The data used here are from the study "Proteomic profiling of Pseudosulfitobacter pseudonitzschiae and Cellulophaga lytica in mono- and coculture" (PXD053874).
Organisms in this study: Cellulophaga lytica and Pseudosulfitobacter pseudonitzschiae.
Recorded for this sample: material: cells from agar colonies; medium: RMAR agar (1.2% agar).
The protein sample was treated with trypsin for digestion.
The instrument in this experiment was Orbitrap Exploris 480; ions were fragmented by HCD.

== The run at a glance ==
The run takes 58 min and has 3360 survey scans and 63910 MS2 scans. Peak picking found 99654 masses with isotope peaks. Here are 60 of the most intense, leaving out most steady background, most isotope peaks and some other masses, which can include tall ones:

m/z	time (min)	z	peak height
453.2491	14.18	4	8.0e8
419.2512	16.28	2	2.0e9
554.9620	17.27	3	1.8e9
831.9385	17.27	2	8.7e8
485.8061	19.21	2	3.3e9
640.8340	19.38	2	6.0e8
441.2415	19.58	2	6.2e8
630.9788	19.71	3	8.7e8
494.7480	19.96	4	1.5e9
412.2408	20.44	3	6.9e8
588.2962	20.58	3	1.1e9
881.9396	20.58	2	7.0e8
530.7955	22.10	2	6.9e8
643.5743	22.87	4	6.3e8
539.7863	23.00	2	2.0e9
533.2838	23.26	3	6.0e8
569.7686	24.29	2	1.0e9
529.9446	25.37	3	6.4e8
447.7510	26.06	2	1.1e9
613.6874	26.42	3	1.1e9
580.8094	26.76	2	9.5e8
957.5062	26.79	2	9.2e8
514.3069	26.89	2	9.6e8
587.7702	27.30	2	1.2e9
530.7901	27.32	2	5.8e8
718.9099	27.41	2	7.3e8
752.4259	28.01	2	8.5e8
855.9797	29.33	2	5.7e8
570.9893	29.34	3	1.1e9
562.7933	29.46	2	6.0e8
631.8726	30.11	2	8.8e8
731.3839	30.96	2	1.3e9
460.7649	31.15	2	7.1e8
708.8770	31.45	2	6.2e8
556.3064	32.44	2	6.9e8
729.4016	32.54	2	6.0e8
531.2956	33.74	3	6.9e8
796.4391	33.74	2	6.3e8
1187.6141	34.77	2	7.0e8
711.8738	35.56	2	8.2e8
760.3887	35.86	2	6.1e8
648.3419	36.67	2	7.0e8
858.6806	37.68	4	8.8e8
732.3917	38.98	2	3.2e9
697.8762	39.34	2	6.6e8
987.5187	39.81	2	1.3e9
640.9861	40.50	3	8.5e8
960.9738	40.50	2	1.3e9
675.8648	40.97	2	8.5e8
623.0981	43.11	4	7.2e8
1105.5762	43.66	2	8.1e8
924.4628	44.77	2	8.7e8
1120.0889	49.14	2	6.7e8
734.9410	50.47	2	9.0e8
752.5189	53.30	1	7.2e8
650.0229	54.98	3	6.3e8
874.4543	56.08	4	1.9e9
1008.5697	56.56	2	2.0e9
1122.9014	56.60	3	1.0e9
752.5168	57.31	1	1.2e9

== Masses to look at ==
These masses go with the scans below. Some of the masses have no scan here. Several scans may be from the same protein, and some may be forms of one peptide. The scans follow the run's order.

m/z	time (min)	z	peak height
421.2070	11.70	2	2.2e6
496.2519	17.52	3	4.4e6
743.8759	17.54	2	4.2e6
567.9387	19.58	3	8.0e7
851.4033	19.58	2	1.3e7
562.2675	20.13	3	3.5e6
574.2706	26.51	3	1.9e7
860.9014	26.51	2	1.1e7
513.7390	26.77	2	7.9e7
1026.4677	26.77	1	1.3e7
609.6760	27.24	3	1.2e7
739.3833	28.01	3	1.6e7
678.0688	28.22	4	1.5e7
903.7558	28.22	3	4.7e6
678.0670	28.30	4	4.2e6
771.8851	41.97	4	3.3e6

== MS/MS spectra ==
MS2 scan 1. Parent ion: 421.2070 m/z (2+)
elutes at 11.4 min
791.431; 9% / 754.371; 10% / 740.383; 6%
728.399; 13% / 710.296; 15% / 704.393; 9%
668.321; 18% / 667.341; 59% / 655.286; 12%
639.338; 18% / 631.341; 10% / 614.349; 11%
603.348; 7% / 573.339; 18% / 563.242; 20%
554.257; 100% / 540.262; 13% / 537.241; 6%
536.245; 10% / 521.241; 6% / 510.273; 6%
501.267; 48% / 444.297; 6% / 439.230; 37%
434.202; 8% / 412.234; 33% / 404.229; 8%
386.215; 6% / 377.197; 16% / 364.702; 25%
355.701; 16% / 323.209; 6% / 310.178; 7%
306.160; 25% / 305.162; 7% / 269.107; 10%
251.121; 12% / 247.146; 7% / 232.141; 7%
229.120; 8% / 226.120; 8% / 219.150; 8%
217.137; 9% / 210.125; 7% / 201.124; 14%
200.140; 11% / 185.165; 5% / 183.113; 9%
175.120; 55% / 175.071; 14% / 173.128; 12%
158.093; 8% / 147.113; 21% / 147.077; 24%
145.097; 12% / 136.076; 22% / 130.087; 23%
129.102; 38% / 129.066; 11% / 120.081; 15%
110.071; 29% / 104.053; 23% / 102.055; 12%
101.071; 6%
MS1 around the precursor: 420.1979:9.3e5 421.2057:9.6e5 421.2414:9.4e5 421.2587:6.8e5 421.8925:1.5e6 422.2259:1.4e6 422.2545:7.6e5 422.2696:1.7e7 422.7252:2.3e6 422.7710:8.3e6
Assignment: SSIDTYR
Confidence: 99%
Protein: TonB-dependent receptor plug (Celly_1082, F0REV6)
Annotation: 175.120 -> y1 +R; 439.230 -> y3 +TY; 554.257 -> y4 +D; 667.341 -> y5 +I; 754.371 -> y6 +S; 175.071 -> b2 +SS; 158.093 -> y1-NH3; 536.245 -> y4-H2O; 147.077 -> a2; 136.076 -> Y immonium

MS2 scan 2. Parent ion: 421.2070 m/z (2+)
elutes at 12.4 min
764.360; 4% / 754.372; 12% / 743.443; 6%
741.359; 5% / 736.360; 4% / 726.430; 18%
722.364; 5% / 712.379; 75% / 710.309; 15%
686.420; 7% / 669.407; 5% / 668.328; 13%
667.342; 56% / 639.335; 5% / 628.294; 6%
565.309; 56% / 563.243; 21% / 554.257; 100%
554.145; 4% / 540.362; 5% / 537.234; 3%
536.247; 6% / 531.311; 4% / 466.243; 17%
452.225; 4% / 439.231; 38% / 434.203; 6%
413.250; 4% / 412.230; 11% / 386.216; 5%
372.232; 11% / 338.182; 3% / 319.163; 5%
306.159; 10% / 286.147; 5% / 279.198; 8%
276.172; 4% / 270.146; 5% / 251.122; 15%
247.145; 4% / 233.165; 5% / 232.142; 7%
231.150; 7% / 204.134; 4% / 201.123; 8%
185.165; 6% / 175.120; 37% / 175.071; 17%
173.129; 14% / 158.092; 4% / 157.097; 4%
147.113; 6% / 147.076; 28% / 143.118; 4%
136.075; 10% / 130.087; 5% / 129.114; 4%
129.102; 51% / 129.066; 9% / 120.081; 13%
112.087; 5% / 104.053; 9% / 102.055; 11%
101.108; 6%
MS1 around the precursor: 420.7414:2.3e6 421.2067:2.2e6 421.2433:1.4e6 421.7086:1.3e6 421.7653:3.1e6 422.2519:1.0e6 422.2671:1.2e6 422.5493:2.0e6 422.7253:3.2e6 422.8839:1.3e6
The same precursor as scan 1. Recurring here: scan 1's b2, y1, y3, y4, y5 and y6.
Assignment: SSIDTYR
Confidence: 99%
Protein: TonB-dependent receptor plug (Celly_1082, F0REV6)
Annotation: 175.120 -> y1 +R; 338.182 -> y2 +Y; 439.231 -> y3 +T; 554.257 -> y4 +D; 667.342 -> y5 +I; 754.372 -> y6 +S; 175.071 -> b2 +SS; 158.092 -> y1-NH3; 536.247 -> y4-H2O; 537.234 -> y4-NH3; 736.360 -> y6-H2O; 270.146 -> b3-H2O; 147.076 -> a2; 112.087 -> R-NH3 immonium; 129.114 -> R immonium; 136.075 -> Y immonium

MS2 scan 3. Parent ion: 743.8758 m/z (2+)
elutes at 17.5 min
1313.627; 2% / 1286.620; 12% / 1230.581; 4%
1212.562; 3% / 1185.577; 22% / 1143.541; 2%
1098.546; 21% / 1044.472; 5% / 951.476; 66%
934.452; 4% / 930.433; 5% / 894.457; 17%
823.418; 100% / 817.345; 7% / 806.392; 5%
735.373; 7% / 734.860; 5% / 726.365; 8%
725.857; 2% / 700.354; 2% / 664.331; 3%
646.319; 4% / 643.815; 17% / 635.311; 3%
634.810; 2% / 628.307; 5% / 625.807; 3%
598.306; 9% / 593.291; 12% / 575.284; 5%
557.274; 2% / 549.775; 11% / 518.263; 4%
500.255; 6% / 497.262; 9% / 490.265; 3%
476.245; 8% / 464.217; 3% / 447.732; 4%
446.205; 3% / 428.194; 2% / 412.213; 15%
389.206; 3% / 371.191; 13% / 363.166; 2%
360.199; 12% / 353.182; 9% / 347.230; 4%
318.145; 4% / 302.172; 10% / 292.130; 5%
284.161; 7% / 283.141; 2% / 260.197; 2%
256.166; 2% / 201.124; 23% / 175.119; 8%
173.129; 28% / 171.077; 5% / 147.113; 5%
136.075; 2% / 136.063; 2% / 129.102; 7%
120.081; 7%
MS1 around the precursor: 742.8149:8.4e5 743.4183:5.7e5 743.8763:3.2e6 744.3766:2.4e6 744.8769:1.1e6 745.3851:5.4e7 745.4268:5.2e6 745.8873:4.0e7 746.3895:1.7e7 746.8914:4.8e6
Assignment: SLTSFGAPQTHGQR
Confidence: 99%
Protein: TonB-dependent receptor plug (Celly_1082, F0REV6)
Annotation: 175.119 -> y1 +R; 360.199 -> y3 +GQ; 497.262 -> y4 +H; 598.306 -> y5 +T; 726.365 -> y6 +Q; 823.418 -> y7 +P; 412.213 -> y7²⁺; 894.457 -> y8 +A; 447.732 -> y8²⁺; 951.476 -> y9 +G; 476.245 -> y9²⁺; 1098.546 -> y10 +F; 549.775 -> y10²⁺; 1185.577 -> y11 +S; 1286.620 -> y12 +T; 643.815 -> y12²⁺; 700.354 -> y13²⁺ +L; 201.124 -> b2 +SL; 302.172 -> b3 +T; 389.206 -> b4 +S; 593.291 -> b6 +FG; 664.331 -> b7 +A; 806.392 -> y7-NH3; 934.452 -> y9-NH3; 634.810 -> y12-H2O²⁺; 284.161 -> b3-H2O; 371.191 -> b4-H2O; 518.263 -> b5-H2O; 575.284 -> b6-H2O; 646.319 -> b7-H2O; 173.129 -> a2; 292.130 -> internal SFG; 363.166 -> internal SFGA; 120.081 -> F immonium; 635.311 -> y12-H2O²⁺+i

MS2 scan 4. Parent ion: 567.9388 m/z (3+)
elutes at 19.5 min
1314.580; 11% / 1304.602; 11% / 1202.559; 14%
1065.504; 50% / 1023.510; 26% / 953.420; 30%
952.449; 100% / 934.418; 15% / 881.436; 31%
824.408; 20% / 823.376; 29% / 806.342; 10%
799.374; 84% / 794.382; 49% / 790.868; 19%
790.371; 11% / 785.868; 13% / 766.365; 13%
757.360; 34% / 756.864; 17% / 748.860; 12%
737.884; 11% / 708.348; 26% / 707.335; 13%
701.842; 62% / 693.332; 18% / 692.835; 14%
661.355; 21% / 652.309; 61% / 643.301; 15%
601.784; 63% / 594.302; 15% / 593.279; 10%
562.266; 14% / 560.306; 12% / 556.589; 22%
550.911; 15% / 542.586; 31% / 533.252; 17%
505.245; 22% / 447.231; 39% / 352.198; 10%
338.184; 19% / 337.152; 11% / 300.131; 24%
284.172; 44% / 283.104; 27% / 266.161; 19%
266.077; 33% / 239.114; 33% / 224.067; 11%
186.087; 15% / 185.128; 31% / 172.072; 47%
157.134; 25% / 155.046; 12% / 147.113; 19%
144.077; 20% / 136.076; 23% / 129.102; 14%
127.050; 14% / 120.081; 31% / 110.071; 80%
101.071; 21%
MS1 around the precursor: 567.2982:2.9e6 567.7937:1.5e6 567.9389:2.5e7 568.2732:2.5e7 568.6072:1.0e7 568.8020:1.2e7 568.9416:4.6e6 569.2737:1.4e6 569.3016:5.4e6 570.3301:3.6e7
Assignment: NGQVTHIEDNFYHK
Confidence: 99%
Protein: TonB-dependent receptor plug (Celly_1082, F0REV6)
Annotation: 147.113 -> y1 +K; 284.172 -> y2 +H; 447.231 -> y3 +Y; 594.302 -> y4 +F; 708.348 -> y5 +N; 823.376 -> y6 +D; 1065.504 -> y8 +IE; 533.252 -> y8²⁺; 1202.559 -> y9 +H; 601.784 -> y9²⁺; 652.309 -> y10²⁺ +T; 701.842 -> y11²⁺ +V; 794.382 -> y13²⁺ +GQ; 172.072 -> b2 +NG; 300.131 -> b3 +Q; 129.102 -> y1-H2O; 266.161 -> y2-H2O; 806.342 -> y6-NH3; 643.301 -> y10-H2O²⁺; 692.835 -> y11-H2O²⁺; 693.332 -> y11-NH3²⁺; 756.864 -> y12-H2O²⁺; 757.360 -> y12-NH3²⁺; 785.868 -> y13-NH3²⁺; 155.046 -> b2-NH3; 283.104 -> b3-NH3; 144.077 -> a2; 562.266 -> precursor-NH3³⁺; 186.087 -> internal GQ; 239.114 -> internal TH; 338.184 -> internal VTH; 352.198 -> internal THI; 101.071 -> Q immonium; 110.071 -> H immonium; 120.081 -> F immonium; 136.076 -> Y immonium
Probably mixed in: LAAGYTLGENK [z=2] - 185.128 -> b2; 560.306 -> y5; 661.355 -> y6; 881.436 -> y8; 1023.510 -> y10

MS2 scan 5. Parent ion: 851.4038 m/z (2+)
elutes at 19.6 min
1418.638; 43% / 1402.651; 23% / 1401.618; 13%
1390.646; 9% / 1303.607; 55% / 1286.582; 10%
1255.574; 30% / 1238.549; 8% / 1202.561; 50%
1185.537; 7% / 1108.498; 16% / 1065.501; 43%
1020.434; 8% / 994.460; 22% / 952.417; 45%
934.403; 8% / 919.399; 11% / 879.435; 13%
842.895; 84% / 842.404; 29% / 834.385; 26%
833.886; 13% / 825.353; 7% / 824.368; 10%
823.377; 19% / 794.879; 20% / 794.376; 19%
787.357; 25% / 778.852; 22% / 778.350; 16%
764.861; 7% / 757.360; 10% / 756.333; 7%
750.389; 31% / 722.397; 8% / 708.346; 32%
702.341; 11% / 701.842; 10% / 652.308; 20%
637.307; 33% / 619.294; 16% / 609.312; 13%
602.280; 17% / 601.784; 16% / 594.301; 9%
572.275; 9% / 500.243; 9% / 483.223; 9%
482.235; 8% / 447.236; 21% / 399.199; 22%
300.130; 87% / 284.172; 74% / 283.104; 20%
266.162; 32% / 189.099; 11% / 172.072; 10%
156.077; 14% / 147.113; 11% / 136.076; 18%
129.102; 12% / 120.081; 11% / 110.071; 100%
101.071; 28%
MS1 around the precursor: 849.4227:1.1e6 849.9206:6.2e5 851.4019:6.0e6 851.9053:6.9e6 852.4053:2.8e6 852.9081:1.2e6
The same neutral mass as scan 4, in a different charge state and at about the same time. Recurring here: scan 4's y5, y6, y8, y9, y9²⁺, y10²⁺, y11²⁺ and y13²⁺.
Assignment: NGQVTHIEDNFYHK
Confidence: 99%
Protein: TonB-dependent receptor plug (Celly_1082, F0REV6)
Annotation: 147.113 -> y1 +K; 284.172 -> y2 +H; 447.236 -> y3 +Y; 594.301 -> y4 +F; 708.346 -> y5 +N; 823.377 -> y6 +D; 952.417 -> y7 +E; 1065.501 -> y8 +I; 1202.561 -> y9 +H; 601.784 -> y9²⁺; 1303.607 -> y10 +T; 652.308 -> y10²⁺; 701.842 -> y11²⁺ +V; 794.376 -> y13²⁺ +GQ; 172.072 -> b2 +NG; 300.130 -> b3 +Q; 399.199 -> b4 +V; 500.243 -> b5 +T; 637.307 -> b6 +H; 750.389 -> b7 +I; 879.435 -> b8 +E; 994.460 -> b9 +D; 1108.498 -> b10 +N; 1255.574 -> b11 +F; 1418.638 -> b12 +Y; 778.350 -> b13²⁺ +H; 129.102 -> y1-H2O; 266.162 -> y2-H2O; 934.403 -> y7-H2O; 1185.537 -> y9-NH3; 1286.582 -> y10-NH3; 757.360 -> y12-NH3²⁺; 283.104 -> b3-NH3; 482.235 -> b5-H2O; 483.223 -> b5-NH3; 619.294 -> b6-H2O; 1238.549 -> b11-NH3; 1401.618 -> b12-NH3; 609.312 -> a6; 722.397 -> a7; 1390.646 -> a12; 842.404 -> precursor-H2O²⁺; 842.895 -> precursor-NH3²⁺; 101.071 -> Q immonium; 110.071 -> H immonium; 120.081 -> F immonium; 136.076 -> Y immonium; 702.341 -> y11²⁺+i; 778.852 -> b13²⁺+i; 794.879 -> y13²⁺+i

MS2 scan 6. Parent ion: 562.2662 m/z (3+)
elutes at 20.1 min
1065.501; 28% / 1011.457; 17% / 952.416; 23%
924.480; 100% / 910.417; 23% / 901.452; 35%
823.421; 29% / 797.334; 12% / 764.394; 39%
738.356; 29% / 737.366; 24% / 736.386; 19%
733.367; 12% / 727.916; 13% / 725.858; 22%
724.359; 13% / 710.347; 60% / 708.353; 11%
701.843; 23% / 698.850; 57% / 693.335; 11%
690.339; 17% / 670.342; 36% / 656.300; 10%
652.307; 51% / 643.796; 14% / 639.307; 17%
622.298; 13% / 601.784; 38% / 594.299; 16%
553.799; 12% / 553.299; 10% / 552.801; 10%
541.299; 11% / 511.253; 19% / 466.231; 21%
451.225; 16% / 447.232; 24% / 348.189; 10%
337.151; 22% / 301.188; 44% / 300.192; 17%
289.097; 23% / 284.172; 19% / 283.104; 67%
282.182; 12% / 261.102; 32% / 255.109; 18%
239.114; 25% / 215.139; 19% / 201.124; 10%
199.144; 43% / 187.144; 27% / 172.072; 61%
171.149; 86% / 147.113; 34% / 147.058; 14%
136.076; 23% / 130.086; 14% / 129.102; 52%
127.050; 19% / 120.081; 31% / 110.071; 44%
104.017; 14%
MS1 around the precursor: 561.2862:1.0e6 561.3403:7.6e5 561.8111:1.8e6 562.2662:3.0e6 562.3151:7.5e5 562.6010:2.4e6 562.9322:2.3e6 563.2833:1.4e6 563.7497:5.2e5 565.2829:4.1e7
Relative to scan 5, this peptide measures about 17.02 Da lighter. Recurring here: scan 5's y3, y4, y5, y7, y8, y9²⁺, y10²⁺ and y11²⁺. Moved by the same mass: that scan's b7 to 733.367.
Assignment: NGQ(-nh3)VTHIEDNFYHK
Confidence: 60%
Alternative assignments: N(-nh3)GQVTHIEDNFYHK, probability 15%
Protein: TonB-dependent receptor plug (Celly_1082, F0REV6), if the peptide is right
Annotation under the best match: 147.113 -> y1 +K; 284.172 -> y2 +H; 447.232 -> y3 +Y; 594.299 -> y4 +F; 708.353 -> y5 +N; 952.416 -> y7 +ED; 1065.501 -> y8 +I; 601.784 -> y9²⁺ +H; 652.307 -> y10²⁺ +T; 701.843 -> y11²⁺ +V; 172.072 -> b2 +NG; 283.104 -> b3 +Q(-nh3); 733.367 -> b7; 129.102 -> y1-H2O; 130.086 -> y1-NH3; 643.796 -> y10-NH3²⁺; 693.335 -> y11-NH3²⁺; 255.109 -> a3; 110.071 -> H immonium; 120.081 -> F immonium; 136.076 -> Y immonium

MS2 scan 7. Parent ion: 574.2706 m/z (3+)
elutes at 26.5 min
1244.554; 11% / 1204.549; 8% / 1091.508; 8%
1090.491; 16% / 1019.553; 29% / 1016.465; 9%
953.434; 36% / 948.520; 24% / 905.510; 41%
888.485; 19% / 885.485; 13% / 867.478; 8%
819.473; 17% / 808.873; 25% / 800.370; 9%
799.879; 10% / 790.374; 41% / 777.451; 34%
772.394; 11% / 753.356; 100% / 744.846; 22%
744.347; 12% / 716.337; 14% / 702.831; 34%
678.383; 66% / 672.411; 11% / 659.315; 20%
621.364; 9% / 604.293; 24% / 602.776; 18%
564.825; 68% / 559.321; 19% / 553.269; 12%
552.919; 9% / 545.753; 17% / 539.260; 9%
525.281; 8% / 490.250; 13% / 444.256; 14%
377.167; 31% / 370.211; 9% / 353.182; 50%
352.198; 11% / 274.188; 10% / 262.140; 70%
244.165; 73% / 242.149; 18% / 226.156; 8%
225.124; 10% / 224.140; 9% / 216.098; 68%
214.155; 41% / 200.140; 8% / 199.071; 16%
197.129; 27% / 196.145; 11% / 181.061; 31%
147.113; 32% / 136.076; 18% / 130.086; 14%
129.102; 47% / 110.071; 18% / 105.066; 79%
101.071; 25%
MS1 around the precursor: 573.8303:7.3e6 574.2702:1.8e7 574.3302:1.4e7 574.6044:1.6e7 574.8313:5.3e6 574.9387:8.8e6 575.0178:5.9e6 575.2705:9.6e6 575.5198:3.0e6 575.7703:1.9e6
Assignment: SQTSLNHYWNIN(deam)DK
Confidence: 99%
Protein: TonB-dependent receptor plug (Celly_1082, F0REV6)
Annotation: 147.113 -> y1 +K; 262.140 -> y2 +D; 377.167 -> y3 +N(deam); 490.250 -> y4 +I; 604.293 -> y5 +N; 790.374 -> y6 +W; 953.434 -> y7 +Y; 1090.491 -> y8 +H; 545.753 -> y8²⁺; 1204.549 -> y9 +N; 602.776 -> y9²⁺; 659.315 -> y10²⁺ +L; 702.831 -> y11²⁺ +S; 753.356 -> y12²⁺ +T; 216.098 -> b2 +SQ; 129.102 -> y1-H2O; 130.086 -> y1-NH3; 744.347 -> y12-H2O²⁺; 744.846 -> y12-NH3²⁺; 808.873 -> y13-NH3²⁺; 199.071 -> b2-NH3; 101.071 -> Q immonium; 110.071 -> H immonium; 136.076 -> Y immonium

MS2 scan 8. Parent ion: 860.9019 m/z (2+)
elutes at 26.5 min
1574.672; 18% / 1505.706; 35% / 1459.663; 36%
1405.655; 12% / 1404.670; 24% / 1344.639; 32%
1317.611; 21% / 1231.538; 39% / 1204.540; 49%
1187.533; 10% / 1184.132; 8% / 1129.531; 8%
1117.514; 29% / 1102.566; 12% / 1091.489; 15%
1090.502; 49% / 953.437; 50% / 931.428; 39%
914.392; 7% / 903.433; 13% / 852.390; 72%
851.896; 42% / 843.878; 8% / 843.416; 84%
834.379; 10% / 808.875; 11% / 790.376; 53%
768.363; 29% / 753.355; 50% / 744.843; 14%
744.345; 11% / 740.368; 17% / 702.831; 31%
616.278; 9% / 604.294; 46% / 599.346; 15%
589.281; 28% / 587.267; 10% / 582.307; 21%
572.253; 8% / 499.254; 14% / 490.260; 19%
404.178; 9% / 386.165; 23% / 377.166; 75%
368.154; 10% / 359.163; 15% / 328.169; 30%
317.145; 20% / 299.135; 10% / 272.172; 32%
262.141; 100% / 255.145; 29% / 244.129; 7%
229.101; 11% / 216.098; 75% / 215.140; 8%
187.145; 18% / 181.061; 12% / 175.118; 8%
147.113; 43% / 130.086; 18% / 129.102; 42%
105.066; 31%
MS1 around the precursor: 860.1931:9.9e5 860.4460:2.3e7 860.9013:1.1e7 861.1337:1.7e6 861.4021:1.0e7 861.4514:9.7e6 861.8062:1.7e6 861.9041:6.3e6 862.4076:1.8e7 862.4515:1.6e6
Same neutral mass as scan 7, in a different charge state and at about the same time. Shared peaks include scan 7's y3, y5, y6, y7, y8, y9, y11²⁺ and y12²⁺.
Assignment: SQTSLNHYWNIN(deam)DK
Confidence: 99%
Protein: TonB-dependent receptor plug (Celly_1082, F0REV6)
Annotation: 147.113 -> y1 +K; 262.141 -> y2 +D; 377.166 -> y3 +N(deam); 604.294 -> y5 +NI; 790.376 -> y6 +W; 953.437 -> y7 +Y; 1090.502 -> y8 +H; 1204.540 -> y9 +N; 1317.611 -> y10 +L; 1404.670 -> y11 +S; 702.831 -> y11²⁺; 1505.706 -> y12 +T; 753.355 -> y12²⁺; 216.098 -> b2 +SQ; 317.145 -> b3 +T; 404.178 -> b4 +S; 768.363 -> b7 +LNH; 931.428 -> b8 +Y; 1117.514 -> b9 +W; 1231.538 -> b10 +N; 616.278 -> b10²⁺; 1344.639 -> b11 +I; 1459.663 -> b12 +N(deam); 1574.672 -> b13 +D; 129.102 -> y1-H2O; 130.086 -> y1-NH3; 244.129 -> y2-H2O; 587.267 -> y5-NH3; 744.345 -> y12-H2O²⁺; 744.843 -> y12-NH3²⁺; 808.875 -> y13-NH3²⁺; 299.135 -> b3-H2O; 386.165 -> b4-H2O; 499.254 -> b5-H2O; 914.392 -> b8-NH3; 740.368 -> a7; 903.433 -> a8; 851.896 -> precursor-H2O²⁺; 852.390 -> precursor-NH3²⁺

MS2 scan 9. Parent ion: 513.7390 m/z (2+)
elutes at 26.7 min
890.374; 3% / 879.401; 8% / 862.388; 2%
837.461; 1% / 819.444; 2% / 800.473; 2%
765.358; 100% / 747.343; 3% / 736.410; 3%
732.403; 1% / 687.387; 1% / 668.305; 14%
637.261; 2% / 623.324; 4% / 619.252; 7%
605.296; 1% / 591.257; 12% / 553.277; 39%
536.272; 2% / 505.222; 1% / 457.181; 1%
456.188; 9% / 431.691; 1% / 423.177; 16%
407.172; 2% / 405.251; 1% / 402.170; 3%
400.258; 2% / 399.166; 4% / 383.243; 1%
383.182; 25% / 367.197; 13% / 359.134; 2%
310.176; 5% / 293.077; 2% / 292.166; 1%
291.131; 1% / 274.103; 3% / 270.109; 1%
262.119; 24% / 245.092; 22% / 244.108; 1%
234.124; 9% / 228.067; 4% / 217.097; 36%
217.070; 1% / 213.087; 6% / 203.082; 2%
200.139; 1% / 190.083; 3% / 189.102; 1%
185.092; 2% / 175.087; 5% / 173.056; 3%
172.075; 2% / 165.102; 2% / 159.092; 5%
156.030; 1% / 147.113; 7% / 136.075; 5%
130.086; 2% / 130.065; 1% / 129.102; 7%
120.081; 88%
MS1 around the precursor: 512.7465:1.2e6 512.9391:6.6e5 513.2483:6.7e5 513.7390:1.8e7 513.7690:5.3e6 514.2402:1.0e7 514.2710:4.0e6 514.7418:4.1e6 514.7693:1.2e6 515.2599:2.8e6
Assignment: FNPDWGYK
Confidence: 99%
Protein: TonB-dependent receptor plug (Celly_1082, F0REV6)
Annotation: 147.113 -> y1 +K; 310.176 -> y2 +Y; 367.197 -> y3 +G; 553.277 -> y4 +W; 668.305 -> y5 +D; 765.358 -> y6 +P; 383.182 -> y6²⁺; 879.401 -> y7 +N; 262.119 -> b2 +FN; 129.102 -> y1-H2O; 130.086 -> y1-NH3; 292.166 -> y2-H2O; 747.343 -> y6-H2O; 431.691 -> y7-NH3²⁺; 244.108 -> b2-H2O; 245.092 -> b2-NH3; 456.188 -> b4-H2O; 234.124 -> a2; 505.222 -> precursor-NH3²⁺; 185.092 -> internal PD-CO; 213.087 -> internal PD; 359.134 -> internal DWG; 399.166 -> internal PDW; 407.172 -> internal WGY; 619.252 -> internal PDWGY; 120.081 -> F immonium; 136.075 -> Y immonium; 159.092 -> W immonium

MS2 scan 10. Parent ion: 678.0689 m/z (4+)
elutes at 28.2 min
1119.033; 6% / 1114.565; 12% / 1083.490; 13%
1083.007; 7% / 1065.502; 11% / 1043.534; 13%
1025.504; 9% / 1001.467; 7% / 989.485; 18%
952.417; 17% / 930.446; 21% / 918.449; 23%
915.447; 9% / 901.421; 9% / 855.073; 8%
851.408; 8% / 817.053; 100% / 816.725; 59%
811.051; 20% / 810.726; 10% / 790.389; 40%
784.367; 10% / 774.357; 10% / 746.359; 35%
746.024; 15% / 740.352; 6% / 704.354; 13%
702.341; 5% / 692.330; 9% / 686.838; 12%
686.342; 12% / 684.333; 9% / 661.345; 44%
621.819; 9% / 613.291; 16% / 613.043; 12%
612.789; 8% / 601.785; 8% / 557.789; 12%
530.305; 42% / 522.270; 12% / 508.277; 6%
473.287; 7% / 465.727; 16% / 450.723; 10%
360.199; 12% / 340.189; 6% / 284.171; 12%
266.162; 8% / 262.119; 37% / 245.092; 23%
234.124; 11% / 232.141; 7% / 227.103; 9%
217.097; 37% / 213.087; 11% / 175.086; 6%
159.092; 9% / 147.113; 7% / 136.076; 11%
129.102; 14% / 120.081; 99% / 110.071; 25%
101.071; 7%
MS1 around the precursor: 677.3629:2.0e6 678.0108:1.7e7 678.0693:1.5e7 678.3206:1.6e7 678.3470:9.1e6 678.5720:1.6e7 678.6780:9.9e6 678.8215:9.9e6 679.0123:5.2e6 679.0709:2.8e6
Against scan 4, this peptide measures about 1007.45 Da heavier. Recurring here: scan 4's y1, y2, y8 and y9²⁺.
Assignment: FNPDWGYKNGQVTHIEDNFYHK
Confidence: 99%
Protein: TonB-dependent receptor plug (Celly_1082, F0REV6)
Annotation: 147.113 -> y1 +K; 284.171 -> y2 +H; 952.417 -> y7; 1065.502 -> y8 +I; 601.785 -> y9²⁺ +H; 851.408 -> y14²⁺; 915.447 -> y15²⁺ +K; 1025.504 -> y17²⁺ +GY; 746.024 -> y18³⁺ +W; 784.367 -> y19³⁺ +D; 816.725 -> y20³⁺ +P; 612.789 -> y20⁴⁺; 262.119 -> b2 +FN; 1001.467 -> b17²⁺; 129.102 -> y1-H2O; 245.092 -> b2-NH3; 234.124 -> a2; 101.071 -> Q immonium; 110.071 -> H immonium; 120.081 -> F immonium; 136.076 -> Y immonium; 159.092 -> W immonium; 613.043 -> y20⁴⁺+i; 613.291 -> y20⁴⁺+2i; 746.359 -> y18³⁺+i; 817.053 -> y20³⁺+i
Probably mixed in: KHFQYPEIAQEMGIQGR [z=3] - 232.141 -> y2; 266.162 -> b2; 360.199 -> y3; 473.287 -> y4; 530.305 -> y5; 661.345 -> y6; 704.354 -> b5; 790.389 -> y7; 918.449 -> y8; 930.446 -> b7; 989.485 -> y9; 1043.534 -> b8; 1114.565 -> b9

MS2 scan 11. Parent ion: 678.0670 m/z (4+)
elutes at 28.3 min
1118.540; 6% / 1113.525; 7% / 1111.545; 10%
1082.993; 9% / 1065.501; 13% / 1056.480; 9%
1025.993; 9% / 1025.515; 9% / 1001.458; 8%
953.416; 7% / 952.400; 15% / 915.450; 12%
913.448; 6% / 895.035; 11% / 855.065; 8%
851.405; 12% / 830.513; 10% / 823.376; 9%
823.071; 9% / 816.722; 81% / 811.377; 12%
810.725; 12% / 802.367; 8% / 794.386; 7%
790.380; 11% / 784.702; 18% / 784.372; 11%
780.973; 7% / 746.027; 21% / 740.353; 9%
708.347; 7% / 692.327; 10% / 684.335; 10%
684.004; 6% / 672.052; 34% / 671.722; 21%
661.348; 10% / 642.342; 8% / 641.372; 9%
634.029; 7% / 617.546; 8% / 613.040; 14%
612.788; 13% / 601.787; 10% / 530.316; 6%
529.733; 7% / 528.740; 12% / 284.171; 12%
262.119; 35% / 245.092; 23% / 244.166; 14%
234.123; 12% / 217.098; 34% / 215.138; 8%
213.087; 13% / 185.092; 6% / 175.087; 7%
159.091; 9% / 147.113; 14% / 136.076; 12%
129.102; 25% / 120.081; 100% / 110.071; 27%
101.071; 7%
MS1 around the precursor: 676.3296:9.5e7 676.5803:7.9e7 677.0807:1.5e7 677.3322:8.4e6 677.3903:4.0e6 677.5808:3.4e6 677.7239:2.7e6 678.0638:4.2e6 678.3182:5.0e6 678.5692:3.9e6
The same precursor as scan 10 and at about the same time. The peaks in common include scan 10's y8, y9²⁺, y14²⁺, y15²⁺, y18³⁺, y19³⁺, y20³⁺ and y20⁴⁺.
Assignment: FNPDWGYKNGQVTHIEDNFYHK
Confidence: 99%
Protein: TonB-dependent receptor plug (Celly_1082, F0REV6)
Annotation: 147.113 -> y1 +K; 284.171 -> y2 +H; 708.347 -> y5 +NFY; 823.376 -> y6 +D; 952.400 -> y7 +E; 1065.501 -> y8 +I; 601.787 -> y9²⁺ +H; 794.386 -> y13²⁺; 851.405 -> y14²⁺ +N; 915.450 -> y15²⁺ +K; 684.004 -> y17³⁺ +GY; 1118.540 -> y18²⁺ +W; 746.027 -> y18³⁺; 784.372 -> y19³⁺ +D; 816.722 -> y20³⁺ +P; 612.788 -> y20⁴⁺; 262.119 -> b2 +FN; 1001.458 -> b17²⁺; 855.065 -> b21³⁺; 129.102 -> y1-H2O; 245.092 -> b2-NH3; 234.123 -> a2; 185.092 -> internal PD-CO; 213.087 -> internal PD; 101.071 -> Q immonium; 110.071 -> H immonium; 120.081 -> F immonium; 136.076 -> Y immonium; 159.091 -> W immonium; 613.040 -> y20⁴⁺+i; 684.335 -> y17³⁺+i; 784.702 -> y19³⁺+i

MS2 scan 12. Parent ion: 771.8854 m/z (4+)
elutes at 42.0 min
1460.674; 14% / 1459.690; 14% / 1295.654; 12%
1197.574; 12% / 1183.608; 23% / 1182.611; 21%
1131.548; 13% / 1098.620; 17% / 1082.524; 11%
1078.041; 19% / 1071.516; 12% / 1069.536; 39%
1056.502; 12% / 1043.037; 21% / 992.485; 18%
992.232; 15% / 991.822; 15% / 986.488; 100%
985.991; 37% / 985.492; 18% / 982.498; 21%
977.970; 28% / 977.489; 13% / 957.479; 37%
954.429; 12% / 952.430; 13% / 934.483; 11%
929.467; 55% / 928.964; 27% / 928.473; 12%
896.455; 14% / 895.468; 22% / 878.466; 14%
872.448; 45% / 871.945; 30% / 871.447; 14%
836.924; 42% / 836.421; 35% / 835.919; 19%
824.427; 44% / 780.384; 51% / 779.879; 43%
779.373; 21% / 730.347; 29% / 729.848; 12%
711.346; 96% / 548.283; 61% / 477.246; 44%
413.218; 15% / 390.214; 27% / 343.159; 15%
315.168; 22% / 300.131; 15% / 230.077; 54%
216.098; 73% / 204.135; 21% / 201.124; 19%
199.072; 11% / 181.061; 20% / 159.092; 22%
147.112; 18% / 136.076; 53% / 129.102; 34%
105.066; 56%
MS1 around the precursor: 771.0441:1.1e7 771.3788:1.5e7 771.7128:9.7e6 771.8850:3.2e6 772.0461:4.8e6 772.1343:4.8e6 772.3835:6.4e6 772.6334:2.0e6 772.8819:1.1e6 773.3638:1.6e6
Assignment: SQTSLNHYWN(deam)INDKSILSSALYASWGK
Confidence: 30%
Alternative assignments: SQTSLN(deam)HYWNINDKSILSSALYASWGK, probability 25%; SQTSLNHYWNIN(deam)DKSILSSALYASWGK, probability 25%; SQTSLNHYWNINDKSILSSALYASWGK picked at isotope +1, probability 10%
Protein: TonB-dependent receptor plug (Celly_1082, F0REV6)
Annotation under the best match: 147.112 -> y1 +K; 204.135 -> y2 +G; 390.214 -> y3 +W; 477.246 -> y4 +S; 548.283 -> y5 +A; 711.346 -> y6 +Y; 824.427 -> y7 +L; 895.468 -> y8 +A; 982.498 -> y9 +S; 1069.536 -> y10 +S; 1182.611 -> y11 +L; 216.098 -> b2 +SQ; 129.102 -> y1-H2O; 199.072 -> b2-NH3; 315.168 -> internal SLN; 343.159 -> internal N(deam)IN; 136.076 -> Y immonium; 159.092 -> W immonium; 1183.608 -> y11+i

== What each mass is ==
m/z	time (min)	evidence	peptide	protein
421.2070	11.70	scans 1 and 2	SSIDTYR	TonB-dependent receptor plug (F0REV6)
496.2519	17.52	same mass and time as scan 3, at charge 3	SLTSFGAPQTHGQR	TonB-dependent receptor plug (F0REV6)
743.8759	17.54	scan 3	SLTSFGAPQTHGQR	TonB-dependent receptor plug (F0REV6)
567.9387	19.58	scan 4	NGQVTHIEDNFYHK	TonB-dependent receptor plug (F0REV6)
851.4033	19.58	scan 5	NGQVTHIEDNFYHK	TonB-dependent receptor plug (F0REV6)
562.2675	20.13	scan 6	NGQ(-nh3)VTHIEDNFYHK (uncertain)	TonB-dependent receptor plug (F0REV6), if the peptide is right
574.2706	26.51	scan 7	SQTSLNHYWNIN(deam)DK	TonB-dependent receptor plug (F0REV6)
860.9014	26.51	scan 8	SQTSLNHYWNIN(deam)DK	TonB-dependent receptor plug (F0REV6)
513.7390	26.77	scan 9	FNPDWGYK	TonB-dependent receptor plug (F0REV6)
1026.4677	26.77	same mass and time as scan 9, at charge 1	FNPDWGYK	TonB-dependent receptor plug (F0REV6)
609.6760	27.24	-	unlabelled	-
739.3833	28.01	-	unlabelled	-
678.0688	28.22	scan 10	FNPDWGYKNGQVTHIEDNFYHK	TonB-dependent receptor plug (F0REV6)
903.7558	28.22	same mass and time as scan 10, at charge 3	FNPDWGYKNGQVTHIEDNFYHK	TonB-dependent receptor plug (F0REV6)
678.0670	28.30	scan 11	FNPDWGYKNGQVTHIEDNFYHK	TonB-dependent receptor plug (F0REV6)
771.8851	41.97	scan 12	SQTSLNHYWN(deam)INDKSILSSALYASWGK (uncertain)	TonB-dependent receptor plug (F0REV6)

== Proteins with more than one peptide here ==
- Scans 1, 2, 3, 4, 5, 7, 8, 9, 10, 11 and 12: 7 peptides of TonB-dependent receptor plug (Celly_1082, F0REV6). These scans cover residues 304-317, 321-327 and 335-383 of its 843 residues. Scan 6 may belong here too.